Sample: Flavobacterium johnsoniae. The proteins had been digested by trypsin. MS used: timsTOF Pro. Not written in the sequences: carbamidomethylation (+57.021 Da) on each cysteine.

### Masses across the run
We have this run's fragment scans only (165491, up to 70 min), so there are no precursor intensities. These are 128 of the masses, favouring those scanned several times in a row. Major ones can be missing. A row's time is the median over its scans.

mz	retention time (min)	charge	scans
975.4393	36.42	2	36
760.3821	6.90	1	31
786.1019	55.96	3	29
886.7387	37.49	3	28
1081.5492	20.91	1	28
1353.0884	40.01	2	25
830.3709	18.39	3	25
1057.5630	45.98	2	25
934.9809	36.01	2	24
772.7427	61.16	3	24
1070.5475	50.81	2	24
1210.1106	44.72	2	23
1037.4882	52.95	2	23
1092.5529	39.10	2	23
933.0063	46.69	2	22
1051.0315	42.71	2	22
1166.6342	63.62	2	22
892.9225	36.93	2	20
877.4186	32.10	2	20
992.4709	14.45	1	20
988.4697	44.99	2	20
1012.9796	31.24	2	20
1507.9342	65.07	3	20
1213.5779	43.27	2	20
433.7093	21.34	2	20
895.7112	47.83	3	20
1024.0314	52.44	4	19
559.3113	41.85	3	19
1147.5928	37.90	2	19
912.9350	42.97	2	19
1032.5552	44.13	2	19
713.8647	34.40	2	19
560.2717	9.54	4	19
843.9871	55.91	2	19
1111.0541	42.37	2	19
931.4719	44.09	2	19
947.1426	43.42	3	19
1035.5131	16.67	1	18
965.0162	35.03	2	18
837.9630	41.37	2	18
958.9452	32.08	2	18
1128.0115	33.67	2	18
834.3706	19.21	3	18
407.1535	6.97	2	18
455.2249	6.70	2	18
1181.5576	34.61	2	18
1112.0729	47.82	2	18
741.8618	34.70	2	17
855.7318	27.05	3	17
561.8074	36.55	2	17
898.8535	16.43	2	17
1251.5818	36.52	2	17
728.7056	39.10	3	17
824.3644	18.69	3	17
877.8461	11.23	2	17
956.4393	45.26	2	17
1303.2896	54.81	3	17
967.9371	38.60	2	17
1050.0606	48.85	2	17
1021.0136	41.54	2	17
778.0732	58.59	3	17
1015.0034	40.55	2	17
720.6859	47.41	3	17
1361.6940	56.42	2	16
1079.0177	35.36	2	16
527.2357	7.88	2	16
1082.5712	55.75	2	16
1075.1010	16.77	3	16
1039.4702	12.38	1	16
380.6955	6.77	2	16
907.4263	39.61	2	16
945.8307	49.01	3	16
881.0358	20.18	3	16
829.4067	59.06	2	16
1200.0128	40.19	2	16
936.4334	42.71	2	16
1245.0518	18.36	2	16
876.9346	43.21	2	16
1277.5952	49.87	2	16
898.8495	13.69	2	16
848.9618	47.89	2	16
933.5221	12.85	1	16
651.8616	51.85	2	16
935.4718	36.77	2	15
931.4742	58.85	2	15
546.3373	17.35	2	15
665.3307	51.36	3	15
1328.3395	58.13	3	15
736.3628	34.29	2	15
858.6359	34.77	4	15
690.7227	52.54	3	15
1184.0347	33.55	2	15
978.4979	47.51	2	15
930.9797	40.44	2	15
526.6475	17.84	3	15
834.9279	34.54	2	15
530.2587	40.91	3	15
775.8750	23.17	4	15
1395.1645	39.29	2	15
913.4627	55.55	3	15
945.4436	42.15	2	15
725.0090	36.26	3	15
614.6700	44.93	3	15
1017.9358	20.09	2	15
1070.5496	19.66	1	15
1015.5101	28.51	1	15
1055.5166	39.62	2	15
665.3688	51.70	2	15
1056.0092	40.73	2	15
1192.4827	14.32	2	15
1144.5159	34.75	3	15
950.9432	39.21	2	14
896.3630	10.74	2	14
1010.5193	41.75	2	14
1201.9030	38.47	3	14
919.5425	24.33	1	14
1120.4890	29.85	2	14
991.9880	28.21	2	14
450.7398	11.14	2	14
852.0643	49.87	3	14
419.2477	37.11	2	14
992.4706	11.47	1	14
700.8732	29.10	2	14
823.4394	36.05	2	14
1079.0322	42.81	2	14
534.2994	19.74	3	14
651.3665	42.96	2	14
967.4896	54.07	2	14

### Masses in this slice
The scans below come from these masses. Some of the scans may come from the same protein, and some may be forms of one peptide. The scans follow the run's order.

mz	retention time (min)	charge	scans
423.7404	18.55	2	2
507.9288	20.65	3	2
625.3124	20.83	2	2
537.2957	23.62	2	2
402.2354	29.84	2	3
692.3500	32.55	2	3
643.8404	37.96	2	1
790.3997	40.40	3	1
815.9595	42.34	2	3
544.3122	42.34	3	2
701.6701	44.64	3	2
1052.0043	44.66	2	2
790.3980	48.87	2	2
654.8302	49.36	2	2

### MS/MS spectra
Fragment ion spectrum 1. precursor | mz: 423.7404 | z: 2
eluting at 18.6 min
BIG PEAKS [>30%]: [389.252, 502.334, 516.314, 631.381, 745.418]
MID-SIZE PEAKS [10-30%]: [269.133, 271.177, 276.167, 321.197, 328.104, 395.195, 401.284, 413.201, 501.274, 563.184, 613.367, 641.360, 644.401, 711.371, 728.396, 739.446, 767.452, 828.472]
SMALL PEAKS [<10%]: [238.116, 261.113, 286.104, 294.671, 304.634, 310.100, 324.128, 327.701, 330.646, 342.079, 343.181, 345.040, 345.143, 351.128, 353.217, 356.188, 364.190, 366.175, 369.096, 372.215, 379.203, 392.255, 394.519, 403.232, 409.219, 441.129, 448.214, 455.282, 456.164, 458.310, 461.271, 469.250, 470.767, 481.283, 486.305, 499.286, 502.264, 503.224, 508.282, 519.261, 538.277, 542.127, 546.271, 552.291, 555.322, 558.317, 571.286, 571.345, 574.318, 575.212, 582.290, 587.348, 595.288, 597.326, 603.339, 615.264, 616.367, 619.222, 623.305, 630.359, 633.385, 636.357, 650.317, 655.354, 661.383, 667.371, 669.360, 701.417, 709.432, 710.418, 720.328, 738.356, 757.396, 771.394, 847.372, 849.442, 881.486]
Peak assignments: 276.167 is y2, 345.143 is b3, 389.252 is y3, 502.334 is y4, 613.367 is y5-H2O, 631.381 is y5, 728.396 is y6-NH3, 745.418 is y6
Leading candidate: TNELLTR [99%]
Source protein: DNA 3'-5' helicase (Fjoh_2924, A5FFS5)

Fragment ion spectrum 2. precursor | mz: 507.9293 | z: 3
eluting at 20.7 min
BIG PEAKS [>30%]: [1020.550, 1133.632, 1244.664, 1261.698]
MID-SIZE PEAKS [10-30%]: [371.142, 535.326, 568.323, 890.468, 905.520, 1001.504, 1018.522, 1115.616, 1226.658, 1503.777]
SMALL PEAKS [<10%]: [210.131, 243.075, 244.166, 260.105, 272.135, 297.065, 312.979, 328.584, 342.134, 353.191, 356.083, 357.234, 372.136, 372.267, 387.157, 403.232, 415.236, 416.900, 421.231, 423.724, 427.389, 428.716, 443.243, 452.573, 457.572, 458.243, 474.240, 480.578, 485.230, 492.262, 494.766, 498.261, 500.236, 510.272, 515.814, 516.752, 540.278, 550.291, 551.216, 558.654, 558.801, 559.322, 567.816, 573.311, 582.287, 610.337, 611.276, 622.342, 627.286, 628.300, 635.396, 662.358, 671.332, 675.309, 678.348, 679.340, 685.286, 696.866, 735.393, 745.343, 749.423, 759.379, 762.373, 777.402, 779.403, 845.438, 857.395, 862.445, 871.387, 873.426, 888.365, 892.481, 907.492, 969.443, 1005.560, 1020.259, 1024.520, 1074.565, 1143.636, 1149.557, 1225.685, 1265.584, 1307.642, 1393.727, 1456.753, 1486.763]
Peak assignments: 244.166 is y2, 260.105 is MQ internal, 272.135 is DR internal, 371.142 is b3-H2O, 372.267 is y3, 485.230 is b8-H2O 2+, 535.326 is y4, 558.801 is y9-NH3 2+, 622.342 is y10-H2O 2+, 679.340 is b11-H2O 2+, 696.866 is y11 2+, 749.423 is y6, 905.520 is y7, 969.443 is b8-H2O, 1020.550 is y8, 1115.616 is y9-H2O, 1133.632 is y9, 1244.664 is y10-NH3, 1261.698 is y10
Leading candidate: EMQLDRDVYKPK [99%]
Source protein: DNA 3'-5' helicase (Fjoh_2924, A5FFS5)

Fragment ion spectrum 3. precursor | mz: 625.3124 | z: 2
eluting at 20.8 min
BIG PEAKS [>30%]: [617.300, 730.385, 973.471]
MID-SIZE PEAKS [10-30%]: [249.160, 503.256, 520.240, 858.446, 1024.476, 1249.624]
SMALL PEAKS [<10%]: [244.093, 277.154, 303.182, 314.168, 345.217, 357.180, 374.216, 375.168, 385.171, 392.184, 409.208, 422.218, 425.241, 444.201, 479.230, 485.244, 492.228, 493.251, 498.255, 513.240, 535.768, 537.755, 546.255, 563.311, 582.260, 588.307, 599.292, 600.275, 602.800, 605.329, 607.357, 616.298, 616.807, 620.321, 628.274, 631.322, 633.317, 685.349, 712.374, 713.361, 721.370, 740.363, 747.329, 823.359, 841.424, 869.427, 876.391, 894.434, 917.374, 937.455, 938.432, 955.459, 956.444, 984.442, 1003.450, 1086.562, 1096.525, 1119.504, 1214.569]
Peak assignments: 244.093 is DQ internal, 249.160 is a2, 277.154 is b2, 303.182 is y2, 357.180 is y6-NH3 2+, 374.216 is y3, 392.184 is b3, 485.244 is y4-H2O, 503.256 is y4, 520.240 is b4, 599.292 is y5-H2O, 600.275 is y5-NH3, 605.329 is a5, 616.298 is prec-H2O 2+, 616.807 is prec-NH3 2+, 617.300 is y5, 633.317 is b5, 712.374 is y6-H2O, 713.361 is y6-NH3, 730.385 is y6, 841.424 is y7-NH3, 858.446 is y7, 955.459 is y8-H2O, 956.444 is y8-NH3, 973.471 is y8, 1086.562 is y9, 1249.624 is prec
Leading candidate: YIDQLNEAQR [99%]
Source protein: DNA 3'-5' helicase (Fjoh_2924, A5FFS5)

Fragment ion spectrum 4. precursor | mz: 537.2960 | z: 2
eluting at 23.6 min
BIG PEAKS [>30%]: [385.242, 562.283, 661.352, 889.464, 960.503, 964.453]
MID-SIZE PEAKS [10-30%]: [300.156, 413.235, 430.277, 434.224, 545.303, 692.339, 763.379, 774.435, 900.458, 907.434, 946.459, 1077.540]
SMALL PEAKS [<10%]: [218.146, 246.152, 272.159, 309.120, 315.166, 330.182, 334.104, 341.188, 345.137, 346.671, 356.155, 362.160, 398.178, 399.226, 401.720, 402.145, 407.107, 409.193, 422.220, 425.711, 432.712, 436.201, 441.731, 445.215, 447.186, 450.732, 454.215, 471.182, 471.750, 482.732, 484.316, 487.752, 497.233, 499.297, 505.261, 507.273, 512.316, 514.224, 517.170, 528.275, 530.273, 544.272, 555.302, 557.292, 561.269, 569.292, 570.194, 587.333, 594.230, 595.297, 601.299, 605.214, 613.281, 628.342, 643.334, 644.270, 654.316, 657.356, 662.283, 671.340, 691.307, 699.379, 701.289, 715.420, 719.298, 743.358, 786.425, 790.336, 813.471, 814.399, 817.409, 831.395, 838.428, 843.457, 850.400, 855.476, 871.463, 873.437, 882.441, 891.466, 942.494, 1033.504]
Peak assignments: 272.159 is a3, 300.156 is b3, 315.166 is VGAS internal, 385.242 is a4, 399.226 is ADIV internal, 413.235 is b4, 434.224 is y4, 471.750 is y10-H2O 2+, 505.261 is y5, 544.272 is y6-H2O, 562.283 is y6, 643.334 is y7-H2O, 661.352 is y7, 774.435 is y8, 838.428 is b9-H2O, 889.464 is y9, 942.494 is y10-H2O, 960.503 is y10
Leading candidate: IADIVGASEAK [99%]
Source protein: DNA 3'-5' helicase (Fjoh_2924, A5FFS5)

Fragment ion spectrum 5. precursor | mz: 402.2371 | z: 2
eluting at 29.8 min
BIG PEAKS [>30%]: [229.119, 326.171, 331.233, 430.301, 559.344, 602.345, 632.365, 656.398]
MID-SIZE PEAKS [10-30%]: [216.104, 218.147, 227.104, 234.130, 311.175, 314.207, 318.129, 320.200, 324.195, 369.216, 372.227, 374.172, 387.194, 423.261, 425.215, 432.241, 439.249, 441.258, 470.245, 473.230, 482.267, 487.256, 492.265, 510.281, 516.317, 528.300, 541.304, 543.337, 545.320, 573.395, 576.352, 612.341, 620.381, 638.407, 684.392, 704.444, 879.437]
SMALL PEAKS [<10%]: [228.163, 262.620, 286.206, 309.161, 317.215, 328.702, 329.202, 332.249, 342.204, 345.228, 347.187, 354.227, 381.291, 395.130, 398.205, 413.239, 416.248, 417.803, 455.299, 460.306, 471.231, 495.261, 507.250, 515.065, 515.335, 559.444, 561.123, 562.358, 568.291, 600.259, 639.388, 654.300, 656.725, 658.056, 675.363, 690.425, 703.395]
Peak assignments: 218.147 is y2, 314.207 is y3-NH3, 326.171 is PEV internal, 328.702 is y6 2+, 331.233 is y3, 342.204 is EVL internal, 374.172 is b3, 413.239 is EVLA internal, 430.301 is y4, 559.344 is y5, 656.398 is y6
Leading candidate: FPEVLAK [95%]
Source protein: DNA 3'-5' helicase (Fjoh_2924, A5FFS5)

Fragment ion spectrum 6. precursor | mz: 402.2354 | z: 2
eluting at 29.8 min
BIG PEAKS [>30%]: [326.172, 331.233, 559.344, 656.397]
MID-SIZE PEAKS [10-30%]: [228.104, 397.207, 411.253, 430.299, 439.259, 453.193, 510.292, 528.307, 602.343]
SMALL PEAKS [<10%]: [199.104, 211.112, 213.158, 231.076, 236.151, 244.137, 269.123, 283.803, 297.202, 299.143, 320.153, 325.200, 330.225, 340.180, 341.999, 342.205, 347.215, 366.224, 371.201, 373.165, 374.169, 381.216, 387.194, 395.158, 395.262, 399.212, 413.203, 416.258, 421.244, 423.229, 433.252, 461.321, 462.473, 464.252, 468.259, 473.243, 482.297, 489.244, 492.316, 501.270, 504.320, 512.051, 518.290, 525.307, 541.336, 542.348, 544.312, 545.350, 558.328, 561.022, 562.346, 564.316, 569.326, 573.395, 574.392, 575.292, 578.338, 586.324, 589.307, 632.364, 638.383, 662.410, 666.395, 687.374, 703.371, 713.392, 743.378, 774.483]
The same precursor as scan 5 and at about the same time. Recurring here: that scan's b3, y3, y4, y5 and y6.
Peak assignments: 326.172 is PEV internal, 331.233 is y3, 374.169 is b3, 430.299 is y4, 473.243 is b4, 510.292 is PEVLA internal, 541.336 is y5-H2O, 558.328 is a5, 559.344 is y5, 586.324 is b5, 638.383 is y6-H2O, 656.397 is y6
Leading candidate: FPEVLAK [95%]
Source protein: DNA 3'-5' helicase (Fjoh_2924, A5FFS5)

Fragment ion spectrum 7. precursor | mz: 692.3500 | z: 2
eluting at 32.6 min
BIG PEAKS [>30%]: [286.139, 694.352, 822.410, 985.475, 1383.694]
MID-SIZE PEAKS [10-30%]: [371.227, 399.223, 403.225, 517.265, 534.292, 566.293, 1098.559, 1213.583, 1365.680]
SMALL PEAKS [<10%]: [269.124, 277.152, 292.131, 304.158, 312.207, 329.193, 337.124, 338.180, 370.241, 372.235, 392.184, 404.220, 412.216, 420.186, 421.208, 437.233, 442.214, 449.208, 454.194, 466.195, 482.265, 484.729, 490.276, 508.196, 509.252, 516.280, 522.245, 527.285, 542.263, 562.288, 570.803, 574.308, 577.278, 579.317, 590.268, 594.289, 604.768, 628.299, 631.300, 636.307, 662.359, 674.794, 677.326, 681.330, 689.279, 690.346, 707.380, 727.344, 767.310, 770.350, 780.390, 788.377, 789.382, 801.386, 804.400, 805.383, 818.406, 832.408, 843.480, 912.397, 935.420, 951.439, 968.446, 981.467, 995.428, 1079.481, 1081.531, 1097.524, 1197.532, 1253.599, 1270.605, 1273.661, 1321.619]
Peak assignments: 277.152 is IY internal, 286.139 is b3, 292.131 is YQ internal, 304.158 is y2, 371.227 is a4, 392.184 is DIY internal, 399.223 is b4, 403.225 is y3, 420.186 is YQQ internal, 484.729 is y7-NH3 2+, 534.292 is a5, 562.288 is b5, 566.293 is y4, 677.326 is y5-NH3, 690.346 is b6, 694.352 is y5, 804.400 is y6-H2O, 805.383 is y6-NH3, 818.406 is b7, 822.410 is y6, 968.446 is y7-NH3, 981.467 is b8, 985.475 is y7, 1081.531 is y8-NH3, 1098.559 is y8, 1213.583 is y9, 1270.605 is y10, 1383.694 is prec
Leading candidate: LGDIYQQYVER [99%]
Source protein: DNA 3'-5' helicase (Fjoh_2924, A5FFS5)

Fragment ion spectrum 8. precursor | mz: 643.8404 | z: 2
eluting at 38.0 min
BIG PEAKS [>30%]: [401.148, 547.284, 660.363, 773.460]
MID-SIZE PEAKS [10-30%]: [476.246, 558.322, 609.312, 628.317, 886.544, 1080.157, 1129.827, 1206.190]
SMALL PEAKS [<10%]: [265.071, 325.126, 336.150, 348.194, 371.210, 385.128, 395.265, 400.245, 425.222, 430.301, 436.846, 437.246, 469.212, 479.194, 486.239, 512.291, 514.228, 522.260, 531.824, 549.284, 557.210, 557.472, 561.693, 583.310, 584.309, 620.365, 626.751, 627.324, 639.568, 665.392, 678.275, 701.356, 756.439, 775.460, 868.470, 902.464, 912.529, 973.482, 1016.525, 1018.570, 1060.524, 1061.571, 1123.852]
Peak assignments: 348.194 is y4, 401.148 is b4, 476.246 is y6, 486.239 is a5, 514.228 is b5, 547.284 is y7, 609.312 is b6-H2O, 627.324 is b6, 660.363 is y8, 756.439 is y9-NH3, 773.460 is y9, 868.470 is b9, 886.544 is y10
Leading candidate: DGPMIIIAGAGSGK [99%]
Source protein: DNA 3'-5' helicase (Fjoh_2924, A5FFS5)

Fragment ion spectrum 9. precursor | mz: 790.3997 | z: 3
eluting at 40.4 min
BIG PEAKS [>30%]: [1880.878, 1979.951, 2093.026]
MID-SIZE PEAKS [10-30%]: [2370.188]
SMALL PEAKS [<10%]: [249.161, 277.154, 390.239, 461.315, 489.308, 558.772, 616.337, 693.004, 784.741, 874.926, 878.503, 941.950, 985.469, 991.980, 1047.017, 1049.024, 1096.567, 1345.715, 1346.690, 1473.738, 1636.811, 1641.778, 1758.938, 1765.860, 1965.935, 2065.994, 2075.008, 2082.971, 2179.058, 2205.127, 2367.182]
Peak assignments: 249.161 is a2, 277.154 is b2, 390.239 is b3, 461.315 is a4, 489.308 is b4, 874.926 is y14-NH3 2+, 878.503 is y7, 1047.017 is y17 2+, 1473.738 is y12, 1636.811 is y13, 1765.860 is y14, 1880.878 is y15, 1979.951 is y16, 2075.008 is y17-H2O, 2093.026 is y17
Leading candidate: YILVDEYQDTNHSQYLIVR [90%]
Source protein: DNA 3'-5' helicase (Fjoh_2924, A5FFS5)

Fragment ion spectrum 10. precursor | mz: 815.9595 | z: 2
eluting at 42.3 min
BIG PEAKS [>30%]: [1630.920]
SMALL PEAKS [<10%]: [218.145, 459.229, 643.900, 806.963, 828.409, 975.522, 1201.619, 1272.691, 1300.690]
Peak assignments: 643.900 is y11 2+, 806.963 is prec-H2O 2+, 975.522 is b8, 1201.619 is b10, 1272.691 is a11, 1300.690 is b11, 1630.920 is prec
Leading candidate: TNELLTRFPEVLAK [90%]
Source protein: DNA 3'-5' helicase (Fjoh_2924, A5FFS5)

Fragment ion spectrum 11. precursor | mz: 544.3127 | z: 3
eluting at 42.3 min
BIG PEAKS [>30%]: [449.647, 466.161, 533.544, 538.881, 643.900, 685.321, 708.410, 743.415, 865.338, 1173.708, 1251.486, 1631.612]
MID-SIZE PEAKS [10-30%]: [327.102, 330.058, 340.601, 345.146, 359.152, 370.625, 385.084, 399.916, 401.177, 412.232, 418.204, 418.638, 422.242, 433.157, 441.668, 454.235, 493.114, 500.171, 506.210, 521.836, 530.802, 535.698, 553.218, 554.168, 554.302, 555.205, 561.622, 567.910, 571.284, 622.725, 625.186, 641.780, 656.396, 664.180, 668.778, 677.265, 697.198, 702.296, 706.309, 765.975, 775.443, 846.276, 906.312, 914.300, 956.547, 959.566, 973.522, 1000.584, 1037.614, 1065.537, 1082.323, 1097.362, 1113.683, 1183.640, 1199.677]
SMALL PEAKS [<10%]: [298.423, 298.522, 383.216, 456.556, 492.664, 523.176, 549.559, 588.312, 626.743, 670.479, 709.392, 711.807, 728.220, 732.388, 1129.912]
Peak assignments: 345.146 is b3, 530.802 is y9 2+, 643.900 is y11 2+, 656.396 is y6, 708.410 is y12 2+, 959.566 is y8, 1173.708 is y10
Leading candidate: TNELLTRFPEVLAK [90%]
Source protein: DNA 3'-5' helicase (Fjoh_2924, A5FFS5)

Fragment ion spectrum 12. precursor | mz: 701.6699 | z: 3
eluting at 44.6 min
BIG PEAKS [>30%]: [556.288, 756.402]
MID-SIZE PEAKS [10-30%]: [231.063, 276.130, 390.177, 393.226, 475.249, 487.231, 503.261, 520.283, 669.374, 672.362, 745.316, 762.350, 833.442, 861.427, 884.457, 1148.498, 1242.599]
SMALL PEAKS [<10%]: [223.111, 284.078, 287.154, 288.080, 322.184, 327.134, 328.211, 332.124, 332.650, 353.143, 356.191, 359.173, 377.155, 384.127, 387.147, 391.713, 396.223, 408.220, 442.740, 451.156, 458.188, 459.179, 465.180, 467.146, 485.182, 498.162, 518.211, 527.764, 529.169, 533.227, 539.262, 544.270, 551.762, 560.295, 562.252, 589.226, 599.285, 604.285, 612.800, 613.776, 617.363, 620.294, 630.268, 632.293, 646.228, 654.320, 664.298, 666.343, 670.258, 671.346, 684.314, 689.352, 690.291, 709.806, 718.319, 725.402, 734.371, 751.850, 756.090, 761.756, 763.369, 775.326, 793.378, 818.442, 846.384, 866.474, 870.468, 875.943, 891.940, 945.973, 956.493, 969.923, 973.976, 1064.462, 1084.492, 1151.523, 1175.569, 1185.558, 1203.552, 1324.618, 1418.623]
Peak assignments: 231.063 is DD internal, 276.130 is b2, 288.080 is GDD internal, 322.184 is y2, 356.191 is QNI internal, 359.173 is CVV internal, 390.177 is b3, 393.226 is y3, 442.740 is y7 2+, 487.231 is NICV internal, 503.261 is b4, 539.262 is y4-NH3, 556.288 is y4, 669.374 is y5, 756.402 is y6, 762.350 is b6, 861.427 is b7, 884.457 is y7, 1148.498 is b10, 1185.558 is y10, 1242.599 is y11, 1324.618 is y12-NH3
Leading candidate: FQNICVVGDDAQSIYAFR [99%]
Source protein: DNA 3'-5' helicase (Fjoh_2924, A5FFS5)

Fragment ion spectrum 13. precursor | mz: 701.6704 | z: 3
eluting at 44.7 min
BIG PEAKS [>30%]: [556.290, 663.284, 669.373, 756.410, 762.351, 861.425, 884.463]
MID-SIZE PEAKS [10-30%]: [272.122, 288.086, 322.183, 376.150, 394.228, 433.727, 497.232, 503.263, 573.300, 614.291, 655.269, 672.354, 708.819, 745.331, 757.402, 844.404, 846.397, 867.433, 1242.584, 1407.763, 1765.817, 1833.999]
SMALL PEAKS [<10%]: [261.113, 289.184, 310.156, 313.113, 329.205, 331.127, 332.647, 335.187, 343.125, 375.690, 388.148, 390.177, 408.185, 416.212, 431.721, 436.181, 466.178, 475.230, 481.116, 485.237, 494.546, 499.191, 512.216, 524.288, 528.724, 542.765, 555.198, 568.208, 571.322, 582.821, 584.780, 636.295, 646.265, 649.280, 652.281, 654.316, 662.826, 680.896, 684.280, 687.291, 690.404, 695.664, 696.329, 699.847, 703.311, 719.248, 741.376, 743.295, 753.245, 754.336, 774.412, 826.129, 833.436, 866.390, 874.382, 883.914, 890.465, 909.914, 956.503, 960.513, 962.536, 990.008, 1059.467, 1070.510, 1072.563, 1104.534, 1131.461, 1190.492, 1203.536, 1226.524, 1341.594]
Same precursor as scan 12 and at about the same time. The peaks in common include that scan's b6, b7, y2, y4, y5, y6, y7 and y11.
Peak assignments: 272.122 is VGD internal, 322.183 is y2, 335.187 is y5 2+, 390.177 is b3, 433.727 is y7-H2O 2+, 503.263 is b4, 556.290 is y4, 646.265 is b5-NH3, 663.284 is b5, 669.373 is y5, 695.664 is prec-H2O 3+, 745.331 is b6-NH3, 756.410 is y6, 762.351 is b6, 833.436 is a7, 844.404 is b7-NH3, 861.425 is b7, 867.433 is y7-NH3, 884.463 is y7, 1070.510 is y9, 1131.461 is b10-NH3, 1242.584 is y11
Leading candidate: FQNICVVGDDAQSIYAFR [99%]
Source protein: DNA 3'-5' helicase (Fjoh_2924, A5FFS5)

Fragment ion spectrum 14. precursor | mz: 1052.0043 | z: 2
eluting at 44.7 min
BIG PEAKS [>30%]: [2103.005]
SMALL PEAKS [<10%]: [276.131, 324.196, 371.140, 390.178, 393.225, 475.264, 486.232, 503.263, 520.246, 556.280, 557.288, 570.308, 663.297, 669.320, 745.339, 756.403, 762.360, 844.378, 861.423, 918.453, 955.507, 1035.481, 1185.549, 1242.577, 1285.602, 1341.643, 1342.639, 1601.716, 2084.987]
Same neutral mass as scan 13, at another charge and at about the same time. Shared peaks include that scan's b3, b4, b5, b6, b7, y4, y6 and y11.
Peak assignments: 276.131 is b2, 390.178 is b3, 393.225 is y3, 475.264 is a4, 486.232 is b4-NH3, 503.263 is b4, 556.280 is y4, 663.297 is b5, 745.339 is b6-NH3, 756.403 is y6, 762.360 is b6, 861.423 is b7, 918.453 is b8, 955.507 is y8, 1185.549 is y10, 1242.577 is y11, 1341.643 is y12, 2103.005 is prec
Leading candidate: FQNICVVGDDAQSIYAFR [99%]
Source protein: DNA 3'-5' helicase (Fjoh_2924, A5FFS5)

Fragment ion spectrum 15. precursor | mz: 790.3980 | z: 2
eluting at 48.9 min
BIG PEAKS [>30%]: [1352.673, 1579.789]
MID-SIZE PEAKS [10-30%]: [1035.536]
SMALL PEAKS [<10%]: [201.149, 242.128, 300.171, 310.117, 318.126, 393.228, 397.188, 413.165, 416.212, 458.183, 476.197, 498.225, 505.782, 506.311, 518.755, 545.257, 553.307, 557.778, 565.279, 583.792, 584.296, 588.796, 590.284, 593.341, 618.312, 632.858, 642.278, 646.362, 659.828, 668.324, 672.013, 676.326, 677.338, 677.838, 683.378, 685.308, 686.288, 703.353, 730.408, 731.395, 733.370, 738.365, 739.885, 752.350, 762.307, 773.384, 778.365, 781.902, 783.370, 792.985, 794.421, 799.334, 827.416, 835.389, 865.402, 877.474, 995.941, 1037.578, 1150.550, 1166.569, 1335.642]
Peak assignments: 393.228 is y3, 397.188 is b3-NH3, 476.197 is WMGT internal, 506.311 is y4, 545.257 is b4, 583.792 is y10 2+, 593.341 is y5, 668.324 is y11-NH3 2+, 685.308 is b6-H2O, 686.288 is b6-NH3, 703.353 is b12 2+, 730.408 is y6, 733.370 is y12 2+, 877.474 is y7, 1035.536 is y9, 1166.569 is y10, 1335.642 is y11-NH3, 1352.673 is y11, 1579.789 is prec
Leading candidate: NLWMGTFHSIFAR [99%]
Source protein: DNA 3'-5' helicase (Fjoh_2924, A5FFS5)

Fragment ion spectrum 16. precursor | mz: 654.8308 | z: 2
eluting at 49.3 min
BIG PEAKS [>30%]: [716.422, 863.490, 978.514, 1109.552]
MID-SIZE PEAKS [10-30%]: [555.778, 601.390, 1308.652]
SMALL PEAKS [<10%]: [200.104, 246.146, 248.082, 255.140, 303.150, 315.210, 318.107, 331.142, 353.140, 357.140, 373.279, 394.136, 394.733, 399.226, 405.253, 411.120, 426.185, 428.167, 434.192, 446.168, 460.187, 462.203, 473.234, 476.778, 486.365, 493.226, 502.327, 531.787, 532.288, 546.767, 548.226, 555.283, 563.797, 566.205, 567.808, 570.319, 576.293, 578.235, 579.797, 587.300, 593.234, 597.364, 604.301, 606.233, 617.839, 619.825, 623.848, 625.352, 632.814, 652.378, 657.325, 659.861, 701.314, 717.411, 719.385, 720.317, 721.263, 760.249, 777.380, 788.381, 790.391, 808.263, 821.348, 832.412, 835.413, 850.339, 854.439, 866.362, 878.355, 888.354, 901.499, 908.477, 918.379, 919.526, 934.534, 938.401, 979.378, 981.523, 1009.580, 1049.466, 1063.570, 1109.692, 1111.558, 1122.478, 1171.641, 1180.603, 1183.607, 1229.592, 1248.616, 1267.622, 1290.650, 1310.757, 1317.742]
Peak assignments: 200.104 is b3, 303.150 is a4, 331.142 is b4, 373.279 is y3, 428.167 is b5-H2O, 446.168 is b5, 486.365 is y4, 546.767 is y9-NH3 2+, 555.283 is y9 2+, 593.234 is b6, 601.390 is y5, 716.422 is y6, 863.490 is y7, 918.379 is b9-H2O, 978.514 is y8, 1049.466 is b10, 1109.552 is y9, 1180.603 is y10, 1308.652 is prec
Leading candidate: AGAMDFDDLLLK [99%]
Source protein: DNA 3'-5' helicase (Fjoh_2924, A5FFS5)

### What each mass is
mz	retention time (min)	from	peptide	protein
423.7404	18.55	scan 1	TNELLTR	DNA 3'-5' helicase (A5FFS5)
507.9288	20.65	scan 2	EMQLDRDVYKPK	DNA 3'-5' helicase (A5FFS5)
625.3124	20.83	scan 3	YIDQLNEAQR	DNA 3'-5' helicase (A5FFS5)
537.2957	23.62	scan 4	IADIVGASEAK	DNA 3'-5' helicase (A5FFS5)
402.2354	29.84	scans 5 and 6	FPEVLAK	DNA 3'-5' helicase (A5FFS5)
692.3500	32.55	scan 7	LGDIYQQYVER	DNA 3'-5' helicase (A5FFS5)
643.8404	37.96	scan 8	DGPMIIIAGAGSGK	DNA 3'-5' helicase (A5FFS5)
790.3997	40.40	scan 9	YILVDEYQDTNHSQYLIVR	DNA 3'-5' helicase (A5FFS5)
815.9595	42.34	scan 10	TNELLTRFPEVLAK	DNA 3'-5' helicase (A5FFS5)
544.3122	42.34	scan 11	TNELLTRFPEVLAK	DNA 3'-5' helicase (A5FFS5)
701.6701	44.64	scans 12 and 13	FQNICVVGDDAQSIYAFR	DNA 3'-5' helicase (A5FFS5)
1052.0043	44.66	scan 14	FQNICVVGDDAQSIYAFR	DNA 3'-5' helicase (A5FFS5)
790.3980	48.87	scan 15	NLWMGTFHSIFAR	DNA 3'-5' helicase (A5FFS5)
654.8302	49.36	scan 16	AGAMDFDDLLLK	DNA 3'-5' helicase (A5FFS5)

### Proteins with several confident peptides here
- Scans 1, 2, 3, 4, 5, 6, 7, 8, 9, 10, 11, 12, 13, 14, 15 and 16: 12 peptides of DNA 3'-5' helicase (Fjoh_2924, A5FFS5). These scans cover residues 4-13, 20-33, 71-94, 127-138, 175-185, 189-214, 221-239 and 245-262 of its 778 residues.